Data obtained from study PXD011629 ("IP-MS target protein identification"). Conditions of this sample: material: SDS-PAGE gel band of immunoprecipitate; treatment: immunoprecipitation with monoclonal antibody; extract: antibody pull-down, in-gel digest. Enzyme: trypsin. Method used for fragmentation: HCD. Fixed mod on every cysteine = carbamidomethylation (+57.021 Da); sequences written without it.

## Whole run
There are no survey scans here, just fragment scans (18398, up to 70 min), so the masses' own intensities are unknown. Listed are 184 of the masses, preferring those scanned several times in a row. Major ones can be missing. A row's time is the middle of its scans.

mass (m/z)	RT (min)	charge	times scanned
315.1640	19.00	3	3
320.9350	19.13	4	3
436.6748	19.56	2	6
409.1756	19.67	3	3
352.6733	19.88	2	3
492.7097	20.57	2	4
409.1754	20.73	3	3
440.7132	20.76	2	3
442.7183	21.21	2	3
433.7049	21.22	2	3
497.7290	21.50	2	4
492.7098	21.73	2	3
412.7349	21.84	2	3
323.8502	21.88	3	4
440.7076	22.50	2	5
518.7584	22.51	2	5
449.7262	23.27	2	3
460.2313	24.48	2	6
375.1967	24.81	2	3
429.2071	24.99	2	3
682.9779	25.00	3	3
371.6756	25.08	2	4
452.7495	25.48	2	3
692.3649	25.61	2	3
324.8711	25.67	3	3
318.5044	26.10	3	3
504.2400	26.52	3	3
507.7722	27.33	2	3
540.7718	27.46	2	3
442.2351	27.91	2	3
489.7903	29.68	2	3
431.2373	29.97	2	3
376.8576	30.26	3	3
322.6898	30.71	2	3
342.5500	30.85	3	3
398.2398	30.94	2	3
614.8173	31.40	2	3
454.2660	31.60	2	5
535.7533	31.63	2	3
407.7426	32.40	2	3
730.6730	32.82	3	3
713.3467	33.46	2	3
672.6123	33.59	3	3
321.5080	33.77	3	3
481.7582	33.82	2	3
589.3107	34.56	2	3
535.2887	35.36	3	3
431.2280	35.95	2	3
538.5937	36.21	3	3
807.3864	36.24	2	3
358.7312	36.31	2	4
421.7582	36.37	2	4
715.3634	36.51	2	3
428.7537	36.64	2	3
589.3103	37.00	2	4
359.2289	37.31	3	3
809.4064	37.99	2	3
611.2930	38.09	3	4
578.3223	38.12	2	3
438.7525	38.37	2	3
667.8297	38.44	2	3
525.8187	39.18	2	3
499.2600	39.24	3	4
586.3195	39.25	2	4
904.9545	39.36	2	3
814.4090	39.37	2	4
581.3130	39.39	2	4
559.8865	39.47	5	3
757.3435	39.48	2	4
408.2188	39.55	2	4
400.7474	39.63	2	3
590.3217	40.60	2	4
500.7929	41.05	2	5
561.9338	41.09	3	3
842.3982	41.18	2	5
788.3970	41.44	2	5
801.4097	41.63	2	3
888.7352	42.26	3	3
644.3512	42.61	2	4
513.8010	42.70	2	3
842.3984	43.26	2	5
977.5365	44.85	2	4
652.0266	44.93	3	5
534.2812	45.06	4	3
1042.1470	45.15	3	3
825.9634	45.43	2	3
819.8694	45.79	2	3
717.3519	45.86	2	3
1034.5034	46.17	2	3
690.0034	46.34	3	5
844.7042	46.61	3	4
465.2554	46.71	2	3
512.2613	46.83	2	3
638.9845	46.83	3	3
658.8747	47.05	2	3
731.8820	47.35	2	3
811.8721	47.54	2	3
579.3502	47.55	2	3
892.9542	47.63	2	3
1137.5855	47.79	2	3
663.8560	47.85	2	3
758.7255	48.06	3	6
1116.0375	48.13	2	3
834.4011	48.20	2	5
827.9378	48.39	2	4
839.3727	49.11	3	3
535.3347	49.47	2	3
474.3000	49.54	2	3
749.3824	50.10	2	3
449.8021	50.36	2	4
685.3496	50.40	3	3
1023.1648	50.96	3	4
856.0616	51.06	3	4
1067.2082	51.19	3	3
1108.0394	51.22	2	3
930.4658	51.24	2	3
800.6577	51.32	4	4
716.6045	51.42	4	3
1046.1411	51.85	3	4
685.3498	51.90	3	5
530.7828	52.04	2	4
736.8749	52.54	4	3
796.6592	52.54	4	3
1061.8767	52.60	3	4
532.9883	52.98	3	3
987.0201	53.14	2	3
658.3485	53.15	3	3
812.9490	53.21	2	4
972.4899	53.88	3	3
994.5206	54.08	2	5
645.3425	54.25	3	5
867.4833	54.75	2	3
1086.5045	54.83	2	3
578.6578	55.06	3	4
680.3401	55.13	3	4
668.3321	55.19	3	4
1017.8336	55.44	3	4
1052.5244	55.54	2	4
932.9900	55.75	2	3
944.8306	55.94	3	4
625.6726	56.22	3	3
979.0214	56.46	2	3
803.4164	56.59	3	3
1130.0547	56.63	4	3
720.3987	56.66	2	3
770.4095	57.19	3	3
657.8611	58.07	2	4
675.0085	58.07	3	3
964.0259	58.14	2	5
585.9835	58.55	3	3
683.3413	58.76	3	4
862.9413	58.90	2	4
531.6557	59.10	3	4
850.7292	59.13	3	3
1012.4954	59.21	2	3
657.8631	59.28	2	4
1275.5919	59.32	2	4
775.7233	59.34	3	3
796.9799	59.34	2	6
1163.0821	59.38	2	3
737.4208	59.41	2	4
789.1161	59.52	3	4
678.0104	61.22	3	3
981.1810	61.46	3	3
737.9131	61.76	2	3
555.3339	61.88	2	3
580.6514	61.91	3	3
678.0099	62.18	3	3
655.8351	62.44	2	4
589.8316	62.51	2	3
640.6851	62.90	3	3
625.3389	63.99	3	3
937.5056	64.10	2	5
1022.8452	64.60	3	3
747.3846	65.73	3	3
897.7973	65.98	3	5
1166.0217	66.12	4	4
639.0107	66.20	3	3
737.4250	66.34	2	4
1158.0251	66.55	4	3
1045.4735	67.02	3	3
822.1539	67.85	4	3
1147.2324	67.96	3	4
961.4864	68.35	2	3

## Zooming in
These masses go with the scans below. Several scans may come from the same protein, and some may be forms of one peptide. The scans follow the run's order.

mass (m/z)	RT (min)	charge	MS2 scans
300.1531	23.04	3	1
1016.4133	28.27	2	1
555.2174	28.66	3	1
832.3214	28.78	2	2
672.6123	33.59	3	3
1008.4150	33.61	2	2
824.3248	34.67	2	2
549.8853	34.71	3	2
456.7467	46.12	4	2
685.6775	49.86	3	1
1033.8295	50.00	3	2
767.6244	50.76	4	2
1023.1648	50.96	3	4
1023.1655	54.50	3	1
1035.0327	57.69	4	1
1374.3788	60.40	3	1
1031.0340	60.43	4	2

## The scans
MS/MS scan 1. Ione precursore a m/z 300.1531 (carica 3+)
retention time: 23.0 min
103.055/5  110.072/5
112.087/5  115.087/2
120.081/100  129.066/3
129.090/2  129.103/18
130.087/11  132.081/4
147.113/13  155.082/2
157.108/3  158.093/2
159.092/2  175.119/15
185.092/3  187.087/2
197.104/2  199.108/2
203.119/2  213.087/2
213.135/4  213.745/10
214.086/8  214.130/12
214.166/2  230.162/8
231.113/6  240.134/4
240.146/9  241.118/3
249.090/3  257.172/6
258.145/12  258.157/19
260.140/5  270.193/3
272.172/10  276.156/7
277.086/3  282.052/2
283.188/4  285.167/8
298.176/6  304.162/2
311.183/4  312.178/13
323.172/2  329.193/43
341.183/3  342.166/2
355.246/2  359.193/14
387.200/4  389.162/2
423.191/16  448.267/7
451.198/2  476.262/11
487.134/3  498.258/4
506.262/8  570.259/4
Ion assignments: 112.087 [R-NH3 immonium]; 120.081 [F immonium]; 129.103 [y1-H2O]; 130.087 [y1-NH3]; 147.113 [y1]; 230.162 [a2]; 240.146 [b2-H2O]; 249.090 [internal-M(ox)E-CO]; 258.145 [y2-H2O]; 258.157 [b2]; 276.156 [y2]; 277.086 [internal-M(ox)E]; 311.183 [b3-H2O]; 329.193 [b3]; 359.193 [y3-CH4SO]; 423.191 [y3]; 448.267 [a4]; 476.262 [b4]; 506.262 [y4-CH4SO]; 570.259 [y4]
Putative peptide: RTAFM(ox)EK (prob. 99%)
Source protein: Ribosomal oxygenase 1 (RIOX1, Q9H6W3, Homo sapiens)

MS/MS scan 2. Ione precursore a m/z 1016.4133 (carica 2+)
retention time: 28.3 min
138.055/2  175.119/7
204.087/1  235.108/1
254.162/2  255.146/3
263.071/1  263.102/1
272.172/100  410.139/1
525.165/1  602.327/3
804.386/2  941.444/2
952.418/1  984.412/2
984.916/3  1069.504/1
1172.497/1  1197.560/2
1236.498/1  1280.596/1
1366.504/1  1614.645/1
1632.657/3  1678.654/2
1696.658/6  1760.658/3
Ion assignments: 175.119 [y1]; 235.108 [a2]; 254.162 [y2-H2O]; 255.146 [y2-NH3]; 263.071 [internal-M(ox)D]; 263.102 [b2]; 272.172 [y2]; 410.139 [b3]; 525.165 [b4]; 602.327 [y5]; 804.386 [y7]; 941.444 [y8]; 984.412 [prec-CH4SO++]; 984.916 [prec-CH4SO++ isotope]; 1069.504 [y9]; 1197.560 [y11]; 1280.596 [y12-CH4SO]; 1366.504 [b12-CH4SO]; 1696.658 [b15-CH4SO]; 1760.658 [b15]
Putative peptide: DFM(ox)DYM(ox)GAQHSDSKDPR (prob. 99%)
Source protein: Ribosomal oxygenase 1 (RIOX1, Q9H6W3, Homo sapiens)

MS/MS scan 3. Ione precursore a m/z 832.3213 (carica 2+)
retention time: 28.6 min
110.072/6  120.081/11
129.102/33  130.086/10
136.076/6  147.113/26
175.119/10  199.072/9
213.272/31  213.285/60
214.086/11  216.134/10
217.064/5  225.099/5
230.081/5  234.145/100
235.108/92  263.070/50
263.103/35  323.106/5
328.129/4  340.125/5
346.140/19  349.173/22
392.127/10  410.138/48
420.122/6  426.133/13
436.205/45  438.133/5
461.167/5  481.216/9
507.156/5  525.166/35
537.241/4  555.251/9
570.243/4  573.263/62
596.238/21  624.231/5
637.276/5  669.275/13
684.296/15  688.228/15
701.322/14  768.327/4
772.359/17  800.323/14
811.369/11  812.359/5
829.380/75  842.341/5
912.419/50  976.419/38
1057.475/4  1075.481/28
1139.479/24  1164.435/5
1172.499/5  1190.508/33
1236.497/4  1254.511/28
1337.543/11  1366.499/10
Compared with scan 2, this peptide measures about 368.18 Da lighter. Recurring here: scan 2's b2, b3 and b4. Shifted by that mass: scan 2's y5 to 234.145 (y2 here), y7 to 436.205 (y4 here), y8 to 573.263 (y5 here), y9 to 701.322 (y6 here), y11 to 829.380 (y8 here).
Ion assignments: 110.072 [H immonium]; 120.081 [F immonium]; 129.102 [y1-H2O]; 130.086 [y1-NH3]; 136.076 [Y immonium]; 147.113 [y1]; 216.134 [y2-H2O]; 225.099 [internal-HS]; 234.145 [y2]; 235.108 [a2]; 263.070 [internal-M(ox)D]; 263.103 [b2]; 340.125 [internal-HSD]; 346.140 [b3-CH4SO]; 349.173 [y3]; 392.127 [b3-H2O]; 410.138 [b3]; 426.133 [internal-M(ox)DY]; 436.205 [y4]; 461.167 [b4-CH4SO]; 507.156 [b4-H2O]; 525.166 [b4]; 555.251 [y5-H2O]; 570.243 [y10++]; 573.263 [y5]; 624.231 [b5-CH4SO]; 684.296 [y6-NH3]; 688.228 [b5]; 701.322 [y6]; 772.359 [y7]; 800.323 [prec-CH4SO++]; 811.369 [y8-H2O]; 812.359 [y8-NH3]; 829.380 [y8]; 912.419 [y9-CH4SO]; 976.419 [y9]; 1075.481 [y10-CH4SO]; 1139.479 [y10]; 1190.508 [y11-CH4SO]; 1236.497 [y11-H2O]; 1254.511 [y11]; 1337.543 [y12-CH4SO]; 1366.499 [b12-CH4SO]
Putative peptide: DFM(ox)DYM(ox)GAQHSDSK (prob. 99%)
Source protein: Ribosomal oxygenase 1 (RIOX1, Q9H6W3, Homo sapiens)

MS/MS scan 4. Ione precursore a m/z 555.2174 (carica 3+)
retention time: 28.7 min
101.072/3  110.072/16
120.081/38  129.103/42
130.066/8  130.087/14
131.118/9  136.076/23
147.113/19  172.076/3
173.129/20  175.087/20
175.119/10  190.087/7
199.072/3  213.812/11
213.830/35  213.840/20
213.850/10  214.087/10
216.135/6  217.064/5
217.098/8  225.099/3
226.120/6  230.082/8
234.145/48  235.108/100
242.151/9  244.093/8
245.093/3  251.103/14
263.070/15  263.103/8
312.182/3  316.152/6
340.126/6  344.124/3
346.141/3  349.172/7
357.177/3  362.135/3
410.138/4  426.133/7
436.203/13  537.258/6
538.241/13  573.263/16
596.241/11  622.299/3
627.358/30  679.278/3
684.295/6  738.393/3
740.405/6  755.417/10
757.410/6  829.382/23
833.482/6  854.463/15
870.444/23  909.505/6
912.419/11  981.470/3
Same neutral mass as scan 3, in a different charge state and at about the same time. Recurring here: scan 3's b2, b3, y1, y2, y3, y4, y5 and y8.
Ion assignments: 101.072 [Q immonium]; 110.072 [H immonium]; 120.081 [F immonium]; 129.103 [y1-H2O]; 130.087 [y1-NH3]; 136.076 [Y immonium]; 147.113 [y1]; 216.135 [y2-H2O]; 225.099 [internal-HS]; 234.145 [y2]; 235.108 [a2]; 245.093 [b2-H2O]; 263.070 [internal-M(ox)D]; 263.103 [b2]; 340.126 [internal-HSD]; 346.141 [b3-CH4SO]; 349.172 [y3]; 410.138 [b3]; 426.133 [internal-M(ox)DY]; 436.203 [y4]; 573.263 [y5]; 684.295 [y6-NH3]; 829.382 [y8]; 912.419 [y9-CH4SO]
Putative peptide: DFM(ox)DYM(ox)GAQHSDSK (prob. 99%)
Source protein: Ribosomal oxygenase 1 (RIOX1, Q9H6W3, Homo sapiens)

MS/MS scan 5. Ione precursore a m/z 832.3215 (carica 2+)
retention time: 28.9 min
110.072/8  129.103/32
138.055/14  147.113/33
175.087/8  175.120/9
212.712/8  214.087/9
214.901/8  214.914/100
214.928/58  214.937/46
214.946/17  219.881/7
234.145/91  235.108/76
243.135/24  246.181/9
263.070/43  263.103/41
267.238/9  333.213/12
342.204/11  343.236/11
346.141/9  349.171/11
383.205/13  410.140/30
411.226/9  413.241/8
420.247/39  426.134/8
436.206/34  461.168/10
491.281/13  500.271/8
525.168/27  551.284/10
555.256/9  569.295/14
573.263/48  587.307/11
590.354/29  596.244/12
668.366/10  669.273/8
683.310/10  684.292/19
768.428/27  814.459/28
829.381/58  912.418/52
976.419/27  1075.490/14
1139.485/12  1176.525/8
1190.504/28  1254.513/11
The same precursor as scan 3 and at about the same time. The peaks in common include that scan's y2, y3, y4, y5, y8, y9, y10 and y11.
Ion assignments: 110.072 [H immonium]; 129.103 [y1-H2O]; 147.113 [y1]; 234.145 [y2]; 235.108 [a2]; 263.070 [internal-M(ox)D]; 263.103 [b2]; 346.141 [b3-CH4SO]; 349.171 [y3]; 410.140 [b3]; 426.134 [internal-M(ox)DY]; 436.206 [y4]; 461.168 [b4-CH4SO]; 525.168 [b4]; 555.256 [y5-H2O]; 573.263 [y5]; 683.310 [y6-H2O]; 684.292 [y6-NH3]; 829.381 [y8]; 912.418 [y9-CH4SO]; 976.419 [y9]; 1075.490 [y10-CH4SO]; 1139.485 [y10]; 1190.504 [y11-CH4SO]; 1254.513 [y11]
Putative peptide: DFM(ox)DYM(ox)GAQHSDSK (prob. 99%)
Source protein: Ribosomal oxygenase 1 (RIOX1, Q9H6W3, Homo sapiens)

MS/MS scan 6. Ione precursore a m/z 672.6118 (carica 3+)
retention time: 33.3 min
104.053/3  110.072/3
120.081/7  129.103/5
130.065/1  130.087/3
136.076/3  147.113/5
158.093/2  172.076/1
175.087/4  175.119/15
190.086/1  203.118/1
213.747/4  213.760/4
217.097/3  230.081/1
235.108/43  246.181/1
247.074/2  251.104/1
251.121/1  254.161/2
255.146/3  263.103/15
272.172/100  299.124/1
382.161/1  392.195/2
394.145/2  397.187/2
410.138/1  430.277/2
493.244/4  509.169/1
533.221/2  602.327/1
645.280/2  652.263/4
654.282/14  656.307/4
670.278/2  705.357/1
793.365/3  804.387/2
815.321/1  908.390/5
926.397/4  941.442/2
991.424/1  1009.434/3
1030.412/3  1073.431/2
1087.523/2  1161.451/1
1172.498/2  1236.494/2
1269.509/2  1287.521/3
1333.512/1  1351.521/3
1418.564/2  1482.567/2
Relative to scan 2, this peptide measures about 16.00 Da lighter. The peaks in common include scan 2's b2, y1, y2, y5, y7 and y8. Shifted by that mass: scan 2's b3 to 394.145, b4 to 509.169.
Ion assignments: 104.053 [M immonium]; 110.072 [H immonium]; 120.081 [F immonium]; 136.076 [Y immonium]; 158.093 [y1-NH3]; 175.119 [y1]; 235.108 [a2]; 247.074 [internal-MD]; 254.161 [y2-H2O]; 255.146 [y2-NH3]; 263.103 [b2]; 272.172 [y2]; 394.145 [b3]; 410.138 [internal-MDY]; 509.169 [b4]; 602.327 [y5]; 804.387 [y7]; 815.321 [b14++]; 941.442 [y8]
Putative peptide: DFMDYM(ox)GAQHSDSKDPR (prob. 95%)
Source protein: Ribosomal oxygenase 1 (RIOX1, Q9H6W3, Homo sapiens)

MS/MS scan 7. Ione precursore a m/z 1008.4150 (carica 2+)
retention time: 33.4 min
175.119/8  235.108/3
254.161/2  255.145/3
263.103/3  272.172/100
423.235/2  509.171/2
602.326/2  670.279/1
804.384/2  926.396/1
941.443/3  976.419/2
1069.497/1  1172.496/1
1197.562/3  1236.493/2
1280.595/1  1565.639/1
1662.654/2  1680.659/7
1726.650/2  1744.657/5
The same neutral mass as scan 6, at another charge and at about the same time. The peaks in common include that scan's b2, b4, y1, y2, y5, y7 and y8.
Ion assignments: 175.119 [y1]; 235.108 [a2]; 254.161 [y2-H2O]; 255.145 [y2-NH3]; 263.103 [b2]; 272.172 [y2]; 509.171 [b4]; 602.326 [y5]; 804.384 [y7]; 941.443 [y8]; 976.419 [prec-CH4SO++]; 1069.497 [y9]; 1197.562 [y11]; 1280.595 [y12-CH4SO]; 1565.639 [b14-CH4SO]; 1680.659 [b15-CH4SO]; 1726.650 [b15-H2O]; 1744.657 [b15]
Putative peptide: DFMDYM(ox)GAQHSDSKDPR (prob. 95%)
Source protein: Ribosomal oxygenase 1 (RIOX1, Q9H6W3, Homo sapiens)

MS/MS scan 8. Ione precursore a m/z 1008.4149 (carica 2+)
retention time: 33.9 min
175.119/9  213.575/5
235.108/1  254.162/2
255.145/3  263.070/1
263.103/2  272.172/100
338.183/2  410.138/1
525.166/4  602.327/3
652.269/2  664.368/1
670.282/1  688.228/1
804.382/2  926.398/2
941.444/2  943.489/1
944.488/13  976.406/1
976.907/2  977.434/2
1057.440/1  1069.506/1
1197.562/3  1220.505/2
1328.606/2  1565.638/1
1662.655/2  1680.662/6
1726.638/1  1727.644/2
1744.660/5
Same precursor as scan 7. A modification may sit on another residue here, which would move the fragments between the two sites. Recurring here: that scan's b15, y1, y2, y5, y7, y8, y9 and y11.
Ion assignments: 175.119 [y1]; 235.108 [a2]; 254.162 [y2-H2O]; 255.145 [y2-NH3]; 263.070 [internal-M(ox)D]; 263.103 [b2]; 272.172 [y2]; 410.138 [b3]; 525.166 [b4]; 602.327 [y5]; 688.228 [b5]; 804.382 [y7]; 941.444 [y8]; 1069.506 [y9]; 1197.562 [y11]; 1328.606 [y12]; 1565.638 [b14-CH4SO]; 1680.662 [b15-CH4SO]; 1726.638 [b15-H2O]; 1727.644 [b15-NH3]; 1744.660 [b15]
Putative peptide: DFM(ox)DYMGAQHSDSKDPR (prob. 99%)
Source protein: Ribosomal oxygenase 1 (RIOX1, Q9H6W3, Homo sapiens)

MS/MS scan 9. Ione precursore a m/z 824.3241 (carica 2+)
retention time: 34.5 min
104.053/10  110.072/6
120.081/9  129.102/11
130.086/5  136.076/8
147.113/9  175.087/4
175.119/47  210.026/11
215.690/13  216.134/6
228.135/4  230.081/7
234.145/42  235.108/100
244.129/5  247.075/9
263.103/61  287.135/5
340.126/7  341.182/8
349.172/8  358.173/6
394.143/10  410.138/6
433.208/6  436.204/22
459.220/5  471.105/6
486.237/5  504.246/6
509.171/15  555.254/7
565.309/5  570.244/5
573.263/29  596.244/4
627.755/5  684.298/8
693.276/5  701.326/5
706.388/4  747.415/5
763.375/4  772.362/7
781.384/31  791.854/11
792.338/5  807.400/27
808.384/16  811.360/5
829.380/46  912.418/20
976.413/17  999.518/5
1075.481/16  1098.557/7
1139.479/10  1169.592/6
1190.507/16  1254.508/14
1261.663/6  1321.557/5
Against scan 3, the neutral mass is about 15.99 Da lighter. Recurring here: that scan's y5, y6, y7, y8, y9, y10, y10++ and y11. Shifted by that mass: scan 3's b3 to 394.143, b4 to 509.171.
Ion assignments: 104.053 [M immonium]; 110.072 [H immonium]; 120.081 [F immonium]; 129.102 [y1-H2O]; 130.086 [y1-NH3]; 136.076 [Y immonium]; 147.113 [y1]; 216.134 [y2-H2O]; 234.145 [y2]; 235.108 [a2]; 247.075 [internal-MD]; 263.103 [b2]; 340.126 [internal-HSD]; 349.172 [y3]; 394.143 [b3]; 410.138 [internal-MDY]; 436.204 [y4]; 509.171 [b4]; 555.254 [y5-H2O]; 570.244 [y10++]; 573.263 [y5]; 627.755 [y11++]; 684.298 [y6-NH3]; 693.276 [y12++]; 701.326 [y6]; 772.362 [y7]; 829.380 [y8]; 912.418 [y9-CH4SO]; 976.413 [y9]; 1075.481 [y10-CH4SO]; 1139.479 [y10]; 1190.507 [y11-CH4SO]; 1254.508 [y11]; 1321.557 [y12-CH4SO]
Putative peptide: DFMDYM(ox)GAQHSDSK (prob. 99%)
Source protein: Ribosomal oxygenase 1 (RIOX1, Q9H6W3, Homo sapiens)

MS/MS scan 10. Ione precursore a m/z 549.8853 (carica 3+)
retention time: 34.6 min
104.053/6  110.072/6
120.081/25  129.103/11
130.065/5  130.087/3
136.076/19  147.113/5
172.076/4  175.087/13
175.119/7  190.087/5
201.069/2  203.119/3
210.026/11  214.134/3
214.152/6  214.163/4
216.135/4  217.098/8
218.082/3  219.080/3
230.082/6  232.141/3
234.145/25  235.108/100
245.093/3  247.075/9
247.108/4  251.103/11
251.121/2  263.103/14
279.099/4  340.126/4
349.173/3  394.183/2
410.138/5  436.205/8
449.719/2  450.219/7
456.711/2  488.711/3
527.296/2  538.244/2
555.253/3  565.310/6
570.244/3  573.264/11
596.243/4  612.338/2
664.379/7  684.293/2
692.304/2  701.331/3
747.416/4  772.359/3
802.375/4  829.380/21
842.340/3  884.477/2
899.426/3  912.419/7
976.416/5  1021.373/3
The same neutral mass as scan 9, in a different charge state and at about the same time. Shared peaks include scan 9's y2, y3, y4, y5, y7, y8, y9 and y10++.
Ion assignments: 104.053 [M immonium]; 110.072 [H immonium]; 120.081 [F immonium]; 129.103 [y1-H2O]; 130.087 [y1-NH3]; 136.076 [Y immonium]; 147.113 [y1]; 216.135 [y2-H2O]; 219.080 [internal-MD-CO]; 234.145 [y2]; 235.108 [a2]; 245.093 [b2-H2O]; 247.075 [internal-MD]; 251.103 [internal-DY-CO]; 263.103 [b2]; 279.099 [internal-DY]; 340.126 [internal-HSD]; 349.173 [y3]; 394.183 [internal-GAQH]; 410.138 [internal-MDY]; 436.205 [y4]; 456.711 [y9-CH4SO++]; 488.711 [y9++]; 538.244 [y10-CH4SO++]; 555.253 [y5-H2O]; 570.244 [y10++]; 573.264 [y5]; 684.293 [y6-NH3]; 772.359 [y7]; 829.380 [y8]; 912.419 [y9-CH4SO]; 976.416 [y9]
Putative peptide: DFMDYM(ox)GAQHSDSK (prob. 99%)
Source protein: Ribosomal oxygenase 1 (RIOX1, Q9H6W3, Homo sapiens)

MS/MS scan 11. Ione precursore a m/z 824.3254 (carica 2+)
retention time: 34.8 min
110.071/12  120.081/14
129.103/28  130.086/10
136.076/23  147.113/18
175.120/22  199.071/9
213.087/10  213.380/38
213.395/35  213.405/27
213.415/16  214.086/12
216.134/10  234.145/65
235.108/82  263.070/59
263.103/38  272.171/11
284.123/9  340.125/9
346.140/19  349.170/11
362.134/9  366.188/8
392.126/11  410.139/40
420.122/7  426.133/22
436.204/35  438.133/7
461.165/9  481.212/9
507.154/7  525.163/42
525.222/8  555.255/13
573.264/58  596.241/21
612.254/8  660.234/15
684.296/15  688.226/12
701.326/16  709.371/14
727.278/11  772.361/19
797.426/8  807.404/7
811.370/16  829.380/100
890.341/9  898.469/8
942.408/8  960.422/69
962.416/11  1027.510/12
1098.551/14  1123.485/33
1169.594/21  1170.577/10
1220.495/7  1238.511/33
Same neutral mass as scan 10, at another charge and at about the same time. A modification may sit on another residue here, which would move the fragments between the two sites. The peaks in common include that scan's b2, y1, y2, y3, y4, y5, y7 and y8.
Ion assignments: 110.071 [H immonium]; 120.081 [F immonium]; 129.103 [y1-H2O]; 130.086 [y1-NH3]; 136.076 [Y immonium]; 147.113 [y1]; 216.134 [y2-H2O]; 234.145 [y2]; 235.108 [a2]; 263.070 [internal-M(ox)D]; 263.103 [b2]; 340.125 [internal-HSD]; 346.140 [b3-CH4SO]; 349.170 [y3]; 392.126 [b3-H2O]; 410.139 [b3]; 426.133 [internal-M(ox)DY]; 436.204 [y4]; 461.165 [b4-CH4SO]; 507.154 [b4-H2O]; 525.163 [b4]; 555.255 [y5-H2O]; 573.264 [y5]; 660.234 [a5]; 684.296 [y6-NH3]; 688.226 [b5]; 701.326 [y6]; 772.361 [y7]; 811.370 [y8-H2O]; 829.380 [y8]; 942.408 [y9-H2O]; 960.422 [y9]; 1123.485 [y10]; 1220.495 [y11-H2O]; 1238.511 [y11]
Putative peptide: DFM(ox)DYMGAQHSDSK (prob. 99%)
Source protein: Ribosomal oxygenase 1 (RIOX1, Q9H6W3, Homo sapiens)

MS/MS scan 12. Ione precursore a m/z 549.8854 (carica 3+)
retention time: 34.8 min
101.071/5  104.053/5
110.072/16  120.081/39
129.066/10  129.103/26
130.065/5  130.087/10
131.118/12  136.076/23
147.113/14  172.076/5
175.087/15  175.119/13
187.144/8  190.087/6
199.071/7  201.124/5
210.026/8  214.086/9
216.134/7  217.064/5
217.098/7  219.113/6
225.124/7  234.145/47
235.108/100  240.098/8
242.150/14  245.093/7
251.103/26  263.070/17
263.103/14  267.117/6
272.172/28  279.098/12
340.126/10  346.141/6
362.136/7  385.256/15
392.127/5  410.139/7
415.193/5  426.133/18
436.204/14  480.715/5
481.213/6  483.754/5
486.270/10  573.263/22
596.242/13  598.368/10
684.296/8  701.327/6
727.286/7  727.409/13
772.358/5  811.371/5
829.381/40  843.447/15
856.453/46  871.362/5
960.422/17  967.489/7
The same precursor as scan 10 and at about the same time. A modification may sit on another residue here, which would move the fragments between the two sites. Shared peaks include scan 10's b2, y1, y2, y4, y5, y7 and y8.
Ion assignments: 101.071 [Q immonium]; 104.053 [M immonium]; 110.072 [H immonium]; 120.081 [F immonium]; 129.066 [internal-GA]; 129.103 [y1-H2O]; 130.087 [y1-NH3]; 136.076 [Y immonium]; 147.113 [y1]; 175.087 [y3++]; 216.134 [y2-H2O]; 234.145 [y2]; 235.108 [a2]; 245.093 [b2-H2O]; 251.103 [internal-DY-CO]; 263.070 [internal-M(ox)D]; 263.103 [b2]; 279.098 [internal-DY]; 340.126 [internal-HSD]; 346.141 [b3-CH4SO]; 392.127 [b3-H2O]; 410.139 [b3]; 415.193 [y8++]; 426.133 [internal-M(ox)DY]; 436.204 [y4]; 480.715 [y9++]; 481.213 [y9++ isotope]; 573.263 [y5]; 684.296 [y6-NH3]; 701.327 [y6]; 772.358 [y7]; 811.371 [y8-H2O]; 829.381 [y8]; 960.422 [y9]
Putative peptide: DFM(ox)DYMGAQHSDSK (prob. 99%)
Source protein: Ribosomal oxygenase 1 (RIOX1, Q9H6W3, Homo sapiens)
Likely also present: IQEENVIPR, charge 2, m/z 549.30; its peaks: 175.119 [y1]; 242.150 [b2]; 272.172 [y2]; 385.256 [y3]; 598.368 [y5]; 727.409 [y6]; 856.453 [y7]

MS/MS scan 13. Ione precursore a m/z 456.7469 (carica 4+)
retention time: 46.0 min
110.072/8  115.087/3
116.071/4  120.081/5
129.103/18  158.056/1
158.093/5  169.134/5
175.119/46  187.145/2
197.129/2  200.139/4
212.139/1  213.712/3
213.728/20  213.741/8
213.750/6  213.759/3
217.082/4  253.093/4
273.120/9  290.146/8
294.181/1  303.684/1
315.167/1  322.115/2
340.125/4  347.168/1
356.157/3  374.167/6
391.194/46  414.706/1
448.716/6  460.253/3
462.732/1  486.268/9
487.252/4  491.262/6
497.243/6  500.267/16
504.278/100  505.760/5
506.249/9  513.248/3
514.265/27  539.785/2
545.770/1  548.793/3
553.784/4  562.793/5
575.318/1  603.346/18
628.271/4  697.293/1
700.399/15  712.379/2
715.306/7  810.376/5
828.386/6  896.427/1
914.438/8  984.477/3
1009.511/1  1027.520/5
Ion assignments: 110.072 [H immonium]; 120.081 [F immonium]; 158.093 [y1-NH3]; 169.134 [internal-PV-CO]; 175.119 [y1]; 197.129 [internal-PV]; 200.139 [b2]; 217.082 [internal-TD]; 253.093 [internal-HD]; 273.120 [y2-NH3]; 290.146 [y2]; 294.181 [internal-PPV]; 315.167 [b3]; 322.115 [internal-HDS-H2O]; 340.125 [internal-HDS]; 374.167 [y3-NH3]; 391.194 [y3]; 448.716 [b8-H2O++]; 486.268 [y4-H2O]; 487.252 [y4-NH3]; 504.278 [y4]; 513.248 [internal-DFIH]; 514.265 [b9++]; 553.784 [b10-H2O++]; 562.793 [b10++]; 575.318 [b5]; 603.346 [y5]; 700.399 [y6]; 712.379 [b6]; 810.376 [b7-NH3]; 896.427 [b8-H2O]; 914.438 [b8]; 1009.511 [b9-H2O]; 1027.520 [b9]
Putative peptide: AKDFIHDSLPPVLTDR (prob. 98%)
Source protein: Ribosomal oxygenase 1 (RIOX1, Q9H6W3, Homo sapiens)

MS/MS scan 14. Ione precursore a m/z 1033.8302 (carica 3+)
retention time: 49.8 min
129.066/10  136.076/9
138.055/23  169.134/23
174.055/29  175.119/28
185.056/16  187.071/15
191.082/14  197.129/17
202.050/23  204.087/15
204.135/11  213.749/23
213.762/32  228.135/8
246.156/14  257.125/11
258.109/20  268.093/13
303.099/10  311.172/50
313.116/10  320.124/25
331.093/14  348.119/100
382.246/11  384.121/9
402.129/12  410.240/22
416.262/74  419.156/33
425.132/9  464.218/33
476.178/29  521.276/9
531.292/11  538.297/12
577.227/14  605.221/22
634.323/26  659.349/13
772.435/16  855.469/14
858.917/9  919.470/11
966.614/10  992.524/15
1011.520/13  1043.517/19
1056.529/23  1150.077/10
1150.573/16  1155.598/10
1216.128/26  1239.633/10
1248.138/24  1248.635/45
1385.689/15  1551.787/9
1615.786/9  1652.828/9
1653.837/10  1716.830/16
Ion assignments: 129.066 [internal-AG]; 169.134 [internal-PV-CO]; 175.119 [y1]; 187.071 [internal-GE]; 191.082 [a1]; 197.129 [internal-PV]; 228.135 [internal-VGA]; 246.156 [y2]; 257.125 [internal-GAQ]; 258.109 [internal-EAG]; 311.172 [internal-PVN]; 320.124 [a2]; 348.119 [b2]; 410.240 [internal-PVNV]; 416.262 [y4]; 419.156 [b3]; 476.178 [b4]; 531.292 [y5]; 538.297 [internal-PVNVGA]; 577.227 [a5]; 605.221 [b5]; 659.349 [y6]; 772.435 [y7]; 855.469 [y8-CH4SO]; 858.917 [y15++]; 919.470 [y8]; 992.524 [y9-CH4SO]; 1011.520 [y19-CH4SO++]; 1043.517 [y19++]; 1056.529 [y9]; 1150.077 [y21++]; 1150.573 [y21++ isotope]; 1155.598 [y10]; 1216.128 [y23-CH4SO++]; 1239.633 [y23-NH3++]; 1248.138 [y23++]; 1248.635 [y23++ isotope]; 1385.689 [y12]; 1551.787 [y14-CH4SO]; 1615.786 [y14]; 1652.828 [y15-CH4SO]; 1653.837 [y15-CH4SO isotope]; 1716.830 [y15]
Putative peptide: W(diox)EAGEPVNVGAQLTTETEVHM(ox)LQDGIAR (prob. 90%)
Source protein: Ribosomal oxygenase 1 (RIOX1, Q9H6W3, Homo sapiens)

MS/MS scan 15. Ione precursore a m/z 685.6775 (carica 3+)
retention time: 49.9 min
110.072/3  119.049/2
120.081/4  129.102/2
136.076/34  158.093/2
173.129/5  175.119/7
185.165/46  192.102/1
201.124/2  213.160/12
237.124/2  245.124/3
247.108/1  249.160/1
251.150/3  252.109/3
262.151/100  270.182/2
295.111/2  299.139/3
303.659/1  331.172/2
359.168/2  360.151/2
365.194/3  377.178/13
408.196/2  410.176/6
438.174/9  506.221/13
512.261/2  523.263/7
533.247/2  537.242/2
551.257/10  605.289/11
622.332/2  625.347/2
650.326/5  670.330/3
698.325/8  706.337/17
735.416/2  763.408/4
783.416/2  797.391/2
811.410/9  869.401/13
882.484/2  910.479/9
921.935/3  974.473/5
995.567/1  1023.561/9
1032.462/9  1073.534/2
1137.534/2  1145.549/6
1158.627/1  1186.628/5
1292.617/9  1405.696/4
Ion assignments: 110.072 [H immonium]; 120.081 [F immonium]; 136.076 [Y immonium]; 158.093 [y1-NH3]; 173.129 [internal-TV-CO]; 175.119 [y1]; 185.165 [a2]; 201.124 [internal-TV]; 213.160 [b2]; 245.124 [y2-NH3]; 251.150 [internal-HL]; 252.109 [internal-GGH]; 262.151 [y2]; 270.182 [b3]; 359.168 [y3-H2O]; 360.151 [y3-NH3]; 365.194 [internal-GGHL]; 377.178 [y3]; 506.221 [y4]; 605.289 [y5]; 622.332 [a7]; 650.326 [b7]; 706.337 [y6]; 735.416 [a8]; 763.408 [b8]; 869.401 [y7]; 882.484 [a9]; 910.479 [b9]; 921.935 [y16++]; 995.567 [a10]; 1023.561 [b10]; 1032.462 [y8]; 1145.549 [y9]; 1158.627 [a11]; 1186.628 [b11]; 1292.617 [y10]; 1405.696 [y11]
Putative peptide: LVGEGGHLFLYYTVEN(deam)SR (prob. 99%)
Source protein: Ribosomal oxygenase 1 (RIOX1, Q9H6W3, Homo sapiens)

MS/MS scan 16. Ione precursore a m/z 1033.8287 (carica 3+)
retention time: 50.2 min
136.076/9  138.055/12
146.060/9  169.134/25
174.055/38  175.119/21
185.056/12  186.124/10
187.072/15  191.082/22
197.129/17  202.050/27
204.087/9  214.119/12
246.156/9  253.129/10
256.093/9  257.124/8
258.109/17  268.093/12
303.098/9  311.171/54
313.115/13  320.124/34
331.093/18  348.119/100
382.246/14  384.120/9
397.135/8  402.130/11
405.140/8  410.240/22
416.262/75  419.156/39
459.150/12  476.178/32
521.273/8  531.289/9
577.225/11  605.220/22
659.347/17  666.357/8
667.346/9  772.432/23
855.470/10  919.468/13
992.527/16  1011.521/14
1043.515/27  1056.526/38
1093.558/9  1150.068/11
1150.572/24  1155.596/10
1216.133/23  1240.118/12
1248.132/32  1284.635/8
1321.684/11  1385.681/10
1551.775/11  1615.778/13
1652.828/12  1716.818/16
Same precursor as scan 14 and at about the same time. The peaks in common include that scan's y9, y10, y12, y14, y15, y19++, y21++ and y23++.
Ion assignments: 169.134 [internal-PV-CO]; 175.119 [y1]; 186.124 [internal-VN-CO]; 187.072 [internal-GE]; 191.082 [a1]; 197.129 [internal-PV]; 214.119 [internal-VN]; 246.156 [y2]; 257.124 [internal-GAQ]; 258.109 [internal-EAG]; 311.171 [internal-PVN]; 320.124 [a2]; 348.119 [b2]; 410.240 [internal-PVNV]; 416.262 [y4]; 419.156 [b3]; 476.178 [b4]; 531.289 [y5]; 577.225 [a5]; 605.220 [b5]; 659.347 [y6]; 772.432 [y7]; 855.470 [y8-CH4SO]; 919.468 [y8]; 992.527 [y9-CH4SO]; 1011.521 [y19-CH4SO++]; 1043.515 [y19++]; 1056.526 [y9]; 1150.068 [y21++]; 1150.572 [y21++ isotope]; 1155.596 [y10]; 1216.133 [y23-CH4SO++]; 1248.132 [y23++]; 1284.635 [y11]; 1321.684 [y12-CH4SO]; 1385.681 [y12]; 1551.775 [y14-CH4SO]; 1615.778 [y14]; 1652.828 [y15-CH4SO]; 1716.818 [y15]
Putative peptide: W(diox)EAGEPVNVGAQLTTETEVHM(ox)LQDGIAR (prob. 90%)
Source protein: Ribosomal oxygenase 1 (RIOX1, Q9H6W3, Homo sapiens)

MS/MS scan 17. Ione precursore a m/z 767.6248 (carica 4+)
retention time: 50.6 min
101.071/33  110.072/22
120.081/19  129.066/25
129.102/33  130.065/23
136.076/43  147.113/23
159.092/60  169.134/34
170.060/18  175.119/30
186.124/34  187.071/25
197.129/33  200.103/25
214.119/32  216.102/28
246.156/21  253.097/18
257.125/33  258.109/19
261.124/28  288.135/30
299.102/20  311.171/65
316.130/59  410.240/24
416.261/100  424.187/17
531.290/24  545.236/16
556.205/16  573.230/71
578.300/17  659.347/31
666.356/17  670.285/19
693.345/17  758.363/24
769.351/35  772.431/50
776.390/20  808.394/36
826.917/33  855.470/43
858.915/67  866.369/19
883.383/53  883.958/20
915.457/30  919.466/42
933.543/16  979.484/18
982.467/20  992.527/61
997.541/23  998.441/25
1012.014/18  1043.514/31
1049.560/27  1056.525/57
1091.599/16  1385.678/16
Compared with scan 16, this peptide measures about 31.99 Da lighter. The peaks in common include that scan's y4, y5, y6, y7, y8, y9, y12 and y19++. Moved by the same mass: that scan's b2 to 316.130, b5 to 573.230.
Ion assignments: 101.071 [Q immonium]; 110.072 [H immonium]; 129.066 [internal-AG]; 159.092 [W immonium]; 169.134 [internal-PV-CO]; 175.119 [y1]; 186.124 [internal-VN-CO]; 187.071 [internal-GE]; 197.129 [internal-PV]; 200.103 [internal-AQ]; 214.119 [internal-VN]; 246.156 [y2]; 257.125 [internal-GAQ]; 258.109 [internal-EAG]; 288.135 [a2]; 311.171 [internal-PVN]; 316.130 [b2]; 410.240 [internal-PVNV]; 416.261 [y4]; 531.290 [y5]; 545.236 [a5]; 573.230 [b5]; 578.300 [y10++]; 659.347 [y6]; 670.285 [b6]; 693.345 [y12++]; 769.351 [b7]; 772.431 [y7]; 776.390 [y14-CH4SO++]; 808.394 [y14++]; 826.917 [y15-CH4SO++]; 855.470 [y8-CH4SO]; 858.915 [y15++]; 866.369 [b8-NH3]; 915.457 [y16++]; 919.466 [y8]; 979.484 [y17++]; 982.467 [b9]; 992.527 [y9-CH4SO]; 1043.514 [y19++]; 1056.525 [y9]; 1091.599 [y10-CH4SO]; 1385.678 [y12]
Putative peptide: WEAGEPVNVGAQLTTETEVHM(ox)LQDGIAR (prob. 99%)
Source protein: Ribosomal oxygenase 1 (RIOX1, Q9H6W3, Homo sapiens)

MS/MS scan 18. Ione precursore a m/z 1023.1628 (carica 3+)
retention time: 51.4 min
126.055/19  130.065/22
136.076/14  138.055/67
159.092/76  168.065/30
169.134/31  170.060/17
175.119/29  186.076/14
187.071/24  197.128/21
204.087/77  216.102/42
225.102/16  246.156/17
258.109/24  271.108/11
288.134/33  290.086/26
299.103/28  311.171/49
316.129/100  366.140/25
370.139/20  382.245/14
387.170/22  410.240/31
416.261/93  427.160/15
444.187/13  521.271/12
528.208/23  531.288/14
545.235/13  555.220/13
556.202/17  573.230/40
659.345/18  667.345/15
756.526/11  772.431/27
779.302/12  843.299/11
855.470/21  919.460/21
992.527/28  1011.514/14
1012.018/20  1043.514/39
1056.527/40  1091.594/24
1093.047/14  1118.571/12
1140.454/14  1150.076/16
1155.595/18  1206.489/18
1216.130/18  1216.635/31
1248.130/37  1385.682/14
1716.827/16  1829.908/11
The same neutral mass as scan 17, at another charge. Recurring here: that scan's y4, y5, y6, y7, y8, y9, y12 and y19++.
Ion assignments: 159.092 [W immonium]; 169.134 [internal-PV-CO]; 175.119 [y1]; 187.071 [internal-GE]; 197.128 [internal-PV]; 246.156 [y2]; 258.109 [internal-EAG]; 288.134 [a2]; 311.171 [internal-PVN]; 316.129 [b2]; 387.170 [b3]; 410.240 [internal-PVNV]; 416.261 [y4]; 444.187 [b4]; 531.288 [y5]; 545.235 [a5]; 555.220 [b5-H2O]; 573.230 [b5]; 659.345 [y6]; 772.431 [y7]; 855.470 [y8-CH4SO]; 919.460 [y8]; 992.527 [y9-CH4SO]; 1011.514 [y19-CH4SO++]; 1012.018 [y19-CH4SO++ isotope]; 1043.514 [y19++]; 1056.527 [y9]; 1091.594 [y10-CH4SO]; 1093.047 [y20++]; 1150.076 [y21++]; 1155.595 [y10]; 1216.130 [y23-CH4SO++]; 1216.635 [y23-CH4SO++ isotope]; 1248.130 [y23++]; 1385.682 [y12]; 1716.827 [y15]; 1829.908 [y16]
Putative peptide: WEAGEPVNVGAQLTTETEVHM(ox)LQDGIAR (prob. 99%)
Source protein: Ribosomal oxygenase 1 (RIOX1, Q9H6W3, Homo sapiens)

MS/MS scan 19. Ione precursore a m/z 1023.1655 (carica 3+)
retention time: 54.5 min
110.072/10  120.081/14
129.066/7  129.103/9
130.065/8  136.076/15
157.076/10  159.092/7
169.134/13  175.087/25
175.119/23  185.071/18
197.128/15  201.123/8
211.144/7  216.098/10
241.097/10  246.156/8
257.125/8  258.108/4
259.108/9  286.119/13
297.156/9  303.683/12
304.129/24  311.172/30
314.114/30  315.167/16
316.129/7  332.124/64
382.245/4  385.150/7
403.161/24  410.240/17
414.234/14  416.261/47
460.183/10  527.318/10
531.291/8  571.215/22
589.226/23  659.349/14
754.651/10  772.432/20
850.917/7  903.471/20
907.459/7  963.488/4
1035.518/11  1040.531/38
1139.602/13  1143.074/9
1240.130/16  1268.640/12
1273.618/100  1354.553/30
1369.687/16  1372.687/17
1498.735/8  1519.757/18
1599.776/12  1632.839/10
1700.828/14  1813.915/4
The same neutral mass as scan 17, at another charge, but 4 min later. A modification may sit on another residue here, which would move the fragments between the two sites. Recurring here: that scan's y1, y2, y4, y5, y6 and y7.
Ion assignments: 110.072 [H immonium]; 129.066 [internal-AG]; 159.092 [W immonium]; 169.134 [internal-PV-CO]; 175.087 [a1]; 175.119 [y1]; 197.128 [internal-PV]; 246.156 [y2]; 257.125 [internal-GAQ]; 258.108 [internal-EAG]; 304.129 [a2]; 311.172 [internal-PVN]; 314.114 [b2-H2O]; 332.124 [b2]; 385.150 [b3-H2O]; 403.161 [b3]; 410.240 [internal-PVNV]; 414.234 [internal-AQLT]; 416.261 [y4]; 460.183 [b4]; 531.291 [y5]; 571.215 [b5-H2O]; 589.226 [b5]; 659.349 [y6]; 772.432 [y7]; 850.917 [y15++]; 903.471 [y8]; 907.459 [y16++]; 1035.518 [y19++]; 1040.531 [y9]; 1139.602 [y10]; 1240.130 [y23++]; 1268.640 [y11]; 1369.687 [y12]; 1498.735 [y13]; 1599.776 [y14]; 1700.828 [y15]; 1813.915 [y16]
Putative peptide: W(ox)EAGEPVNVGAQLTTETEVHMLQDGIAR (prob. 70%); else none of these (prob. 30%)
Source protein: Ribosomal oxygenase 1 (RIOX1, Q9H6W3, Homo sapiens), if the peptide is right

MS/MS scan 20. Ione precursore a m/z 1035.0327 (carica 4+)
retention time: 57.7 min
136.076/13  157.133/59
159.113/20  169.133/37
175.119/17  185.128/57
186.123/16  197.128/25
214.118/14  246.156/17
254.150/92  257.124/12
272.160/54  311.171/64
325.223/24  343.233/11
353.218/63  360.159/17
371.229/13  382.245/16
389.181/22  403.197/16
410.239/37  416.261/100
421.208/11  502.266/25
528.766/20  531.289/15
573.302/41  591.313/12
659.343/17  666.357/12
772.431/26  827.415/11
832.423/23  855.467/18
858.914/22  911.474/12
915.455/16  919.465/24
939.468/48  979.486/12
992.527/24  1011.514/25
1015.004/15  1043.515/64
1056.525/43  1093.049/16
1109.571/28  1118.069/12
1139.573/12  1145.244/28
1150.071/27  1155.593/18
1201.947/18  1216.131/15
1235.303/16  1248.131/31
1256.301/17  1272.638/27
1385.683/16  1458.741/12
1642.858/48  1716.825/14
Against scan 17, the neutral mass is about 1069.63 Da heavier. Recurring here: scan 17's y7, y8, y9, y12, y15++, y16++, y17++ and y19++. Shifted by that mass: scan 17's b5 to 1642.858 (b15 here).
Ion assignments: 136.076 [Y immonium]; 157.133 [a2]; 169.133 [internal-PV-CO]; 175.119 [y1]; 185.128 [b2]; 186.123 [internal-VN-CO]; 197.128 [internal-PV]; 214.118 [internal-VN]; 246.156 [y2]; 254.150 [b3-H2O]; 257.124 [internal-GAQ]; 272.160 [b3]; 311.171 [internal-PVN]; 343.233 [a4]; 353.218 [b4-H2O]; 371.229 [b4]; 410.239 [internal-PVNV]; 416.261 [y4]; 528.766 [y9++]; 531.289 [y5]; 573.302 [b6-H2O]; 591.313 [b6]; 659.343 [y6]; 772.431 [y7]; 832.423 [y23+++]; 855.467 [y8-CH4SO]; 858.914 [y15++]; 911.474 [b17-NH3++]; 915.455 [y16++]; 919.465 [y8]; 979.486 [y17++]; 992.527 [y9-CH4SO]; 1011.514 [y19-CH4SO++]; 1015.004 [y18++]; 1043.515 [y19++]; 1056.525 [y9]; 1093.049 [y20++]; 1118.069 [y21-CH4SO++]; 1145.244 [y31+++]; 1150.071 [y21++]; 1155.593 [y10]; 1201.947 [y33+++]; 1216.131 [y23-CH4SO++]; 1248.131 [y23++]; 1256.301 [y34+++]; 1385.683 [y12]; 1642.858 [b15]; 1716.825 [y15]
Putative peptide: ALSVYGLPIRWEAGEPVNVGAQLTTETEVHM(ox)LQDGIAR (prob. 99%)
Source protein: Ribosomal oxygenase 1 (RIOX1, Q9H6W3, Homo sapiens)

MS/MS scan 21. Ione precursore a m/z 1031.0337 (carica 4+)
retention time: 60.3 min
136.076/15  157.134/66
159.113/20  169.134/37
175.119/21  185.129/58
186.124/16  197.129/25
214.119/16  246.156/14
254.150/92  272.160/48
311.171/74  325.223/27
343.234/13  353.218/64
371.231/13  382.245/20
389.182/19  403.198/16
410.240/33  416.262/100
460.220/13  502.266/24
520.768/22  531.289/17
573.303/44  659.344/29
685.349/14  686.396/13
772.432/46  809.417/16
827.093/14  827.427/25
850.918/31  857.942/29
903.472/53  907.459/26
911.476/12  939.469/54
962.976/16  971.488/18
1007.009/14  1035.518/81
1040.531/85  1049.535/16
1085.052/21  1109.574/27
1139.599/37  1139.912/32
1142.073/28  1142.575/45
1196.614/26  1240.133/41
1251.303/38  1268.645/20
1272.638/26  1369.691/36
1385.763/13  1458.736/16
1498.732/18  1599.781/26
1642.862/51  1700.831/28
Compared with scan 20, this peptide measures about 16.00 Da lighter. Recurring here: scan 20's b4, b15, y1, y2, y4, y5, y6 and y7. Moved by the same mass, divided by the ion's charge: that scan's y8 to 903.472, y9 to 1040.531, y9++ to 520.768, y10 to 1139.599, y12 to 1369.691.
Ion assignments: 136.076 [Y immonium]; 157.134 [a2]; 169.134 [internal-PV-CO]; 175.119 [y1]; 185.129 [b2]; 186.124 [internal-VN-CO]; 197.129 [internal-PV]; 214.119 [internal-VN]; 246.156 [y2]; 254.150 [b3-H2O]; 272.160 [b3]; 311.171 [internal-PVN]; 343.234 [a4]; 353.218 [b4-H2O]; 371.231 [b4]; 410.240 [internal-PVNV]; 416.262 [y4]; 520.768 [y9++]; 531.289 [y5]; 573.303 [b6-H2O]; 659.344 [y6]; 685.349 [y12++]; 772.432 [y7]; 827.093 [y23+++]; 827.427 [y23+++ isotope]; 850.918 [y15++]; 903.472 [y8]; 907.459 [y16++]; 911.476 [b17-NH3++]; 962.976 [y17-NH3++]; 971.488 [y17++]; 1007.009 [y18++]; 1035.518 [y19++]; 1040.531 [y9]; 1085.052 [y20++]; 1139.599 [y10]; 1139.912 [y31+++]; 1142.073 [y21++]; 1142.575 [y21++ isotope]; 1196.614 [y33+++]; 1240.133 [y23++]; 1268.645 [y11]; 1369.691 [y12]; 1385.763 [b12]; 1498.732 [y13]; 1599.781 [y14]; 1642.862 [b15]; 1700.831 [y15]
Putative peptide: ALSVYGLPIRWEAGEPVNVGAQLTTETEVHMLQDGIAR (prob. 99%)
Source protein: Ribosomal oxygenase 1 (RIOX1, Q9H6W3, Homo sapiens)

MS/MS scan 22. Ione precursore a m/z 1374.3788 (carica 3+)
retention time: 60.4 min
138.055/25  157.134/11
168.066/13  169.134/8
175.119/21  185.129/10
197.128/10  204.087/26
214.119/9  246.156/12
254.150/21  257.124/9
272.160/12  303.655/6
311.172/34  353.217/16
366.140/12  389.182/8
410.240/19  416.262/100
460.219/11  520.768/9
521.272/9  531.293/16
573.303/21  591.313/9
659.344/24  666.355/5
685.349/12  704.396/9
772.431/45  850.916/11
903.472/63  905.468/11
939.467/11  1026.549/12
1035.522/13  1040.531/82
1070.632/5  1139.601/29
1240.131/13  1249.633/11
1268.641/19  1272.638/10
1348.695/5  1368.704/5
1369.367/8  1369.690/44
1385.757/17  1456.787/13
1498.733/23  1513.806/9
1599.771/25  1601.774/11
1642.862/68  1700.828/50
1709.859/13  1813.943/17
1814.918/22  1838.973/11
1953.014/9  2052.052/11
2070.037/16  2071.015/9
The same neutral mass as scan 21, at another charge and at about the same time. Recurring here: that scan's y12, y12++, y13, y14, y15, y15++, y19++ and y23++.
Ion assignments: 157.134 [a2]; 169.134 [internal-PV-CO]; 175.119 [y1]; 185.129 [b2]; 197.128 [internal-PV]; 214.119 [internal-VN]; 246.156 [y2]; 254.150 [b3-H2O]; 257.124 [internal-GAQ]; 272.160 [b3]; 311.172 [internal-PVN]; 353.217 [b4-H2O]; 410.240 [internal-PVNV]; 416.262 [y4]; 520.768 [y9++]; 521.272 [y9++ isotope]; 531.293 [y5]; 573.303 [b6-H2O]; 591.313 [b6]; 659.344 [y6]; 685.349 [y12++]; 704.396 [b7]; 772.431 [y7]; 850.916 [y15++]; 903.472 [y8]; 1026.549 [b19++]; 1035.522 [y19++]; 1040.531 [y9]; 1070.632 [b10]; 1139.601 [y10]; 1240.131 [y23++]; 1268.641 [y11]; 1369.690 [y12]; 1385.757 [b12]; 1456.787 [b13]; 1498.733 [y13]; 1513.806 [b14]; 1599.771 [y14]; 1642.862 [b15]; 1700.828 [y15]; 1838.973 [b17]; 1953.014 [b18]; 2070.037 [y19]
Putative peptide: ALSVYGLPIRWEAGEPVNVGAQLTTETEVHMLQDGIAR (prob. 99%)
Source protein: Ribosomal oxygenase 1 (RIOX1, Q9H6W3, Homo sapiens)

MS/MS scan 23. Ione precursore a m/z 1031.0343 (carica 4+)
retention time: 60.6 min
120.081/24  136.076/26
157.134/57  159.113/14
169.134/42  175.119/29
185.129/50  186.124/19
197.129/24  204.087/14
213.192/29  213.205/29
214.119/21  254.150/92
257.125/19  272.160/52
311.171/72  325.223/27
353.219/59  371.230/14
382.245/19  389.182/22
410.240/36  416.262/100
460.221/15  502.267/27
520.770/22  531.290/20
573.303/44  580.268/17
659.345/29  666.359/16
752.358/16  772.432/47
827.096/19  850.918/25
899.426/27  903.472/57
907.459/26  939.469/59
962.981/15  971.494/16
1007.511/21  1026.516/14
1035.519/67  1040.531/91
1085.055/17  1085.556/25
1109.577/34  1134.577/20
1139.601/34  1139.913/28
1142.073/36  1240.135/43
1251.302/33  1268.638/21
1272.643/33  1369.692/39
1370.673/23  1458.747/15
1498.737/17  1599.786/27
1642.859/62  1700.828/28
The same precursor as scan 21 and at about the same time. Recurring here: scan 21's y16++, y17++, y19++, y20++, y21++, y23++, y23+++ and y31+++.
Ion assignments: 136.076 [Y immonium]; 157.134 [a2]; 169.134 [internal-PV-CO]; 175.119 [y1]; 185.129 [b2]; 186.124 [internal-VN-CO]; 197.129 [internal-PV]; 214.119 [internal-VN]; 254.150 [b3-H2O]; 257.125 [internal-GAQ]; 272.160 [b3]; 311.171 [internal-PVN]; 353.219 [b4-H2O]; 371.230 [b4]; 410.240 [internal-PVNV]; 416.262 [y4]; 520.770 [y9++]; 531.290 [y5]; 573.303 [b6-H2O]; 659.345 [y6]; 772.432 [y7]; 827.096 [y23+++]; 850.918 [y15++]; 903.472 [y8]; 907.459 [y16++]; 962.981 [y17-NH3++]; 971.494 [y17++]; 1035.519 [y19++]; 1040.531 [y9]; 1085.055 [y20++]; 1085.556 [y20++ isotope]; 1139.601 [y10]; 1139.913 [y31+++]; 1142.073 [y21++]; 1240.135 [y23++]; 1268.638 [y11]; 1369.692 [y12]; 1498.737 [y13]; 1599.786 [y14]; 1642.859 [b15]; 1700.828 [y15]
Putative peptide: ALSVYGLPIRWEAGEPVNVGAQLTTETEVHMLQDGIAR (prob. 99%)
Source protein: Ribosomal oxygenase 1 (RIOX1, Q9H6W3, Homo sapiens)

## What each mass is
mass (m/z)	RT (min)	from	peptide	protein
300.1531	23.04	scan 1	RTAFM(ox)EK	RIOX1
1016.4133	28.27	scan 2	DFM(ox)DYM(ox)GAQHSDSKDPR	RIOX1
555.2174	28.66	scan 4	DFM(ox)DYM(ox)GAQHSDSK	RIOX1
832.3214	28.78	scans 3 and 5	DFM(ox)DYM(ox)GAQHSDSK	RIOX1
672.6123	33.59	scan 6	DFMDYM(ox)GAQHSDSKDPR	RIOX1
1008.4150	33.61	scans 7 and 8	DFM(ox)DYMGAQHSDSKDPR	RIOX1
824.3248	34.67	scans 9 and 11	DFM(ox)DYMGAQHSDSK	RIOX1
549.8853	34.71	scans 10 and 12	DFM(ox)DYMGAQHSDSK	RIOX1
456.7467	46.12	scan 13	AKDFIHDSLPPVLTDR	RIOX1
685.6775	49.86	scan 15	LVGEGGHLFLYYTVEN(deam)SR	RIOX1
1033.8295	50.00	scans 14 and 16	W(diox)EAGEPVNVGAQLTTETEVHM(ox)LQDGIAR	RIOX1
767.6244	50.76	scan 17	WEAGEPVNVGAQLTTETEVHM(ox)LQDGIAR	RIOX1
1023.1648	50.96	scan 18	WEAGEPVNVGAQLTTETEVHM(ox)LQDGIAR	RIOX1
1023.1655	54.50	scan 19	W(ox)EAGEPVNVGAQLTTETEVHMLQDGIAR (uncertain)	RIOX1, if the peptide is right
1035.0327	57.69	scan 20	ALSVYGLPIRWEAGEPVNVGAQLTTETEVHM(ox)LQDGIAR	RIOX1
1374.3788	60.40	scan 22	ALSVYGLPIRWEAGEPVNVGAQLTTETEVHMLQDGIAR	RIOX1
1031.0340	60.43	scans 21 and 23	ALSVYGLPIRWEAGEPVNVGAQLTTETEVHMLQDGIAR	RIOX1

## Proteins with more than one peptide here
- Scans 1, 2, 3, 4, 5, 6, 7, 8, 9, 10, 11, 12, 13, 14, 15, 16, 17, 18, 20, 21, 22 and 23: 7 peptides of Ribosomal oxygenase 1 (RIOX1, Q9H6W3, Homo sapiens). These scans cover residues 457-480, 502-517 and 520-575 of its 641 residues. Scan 19 may belong here too.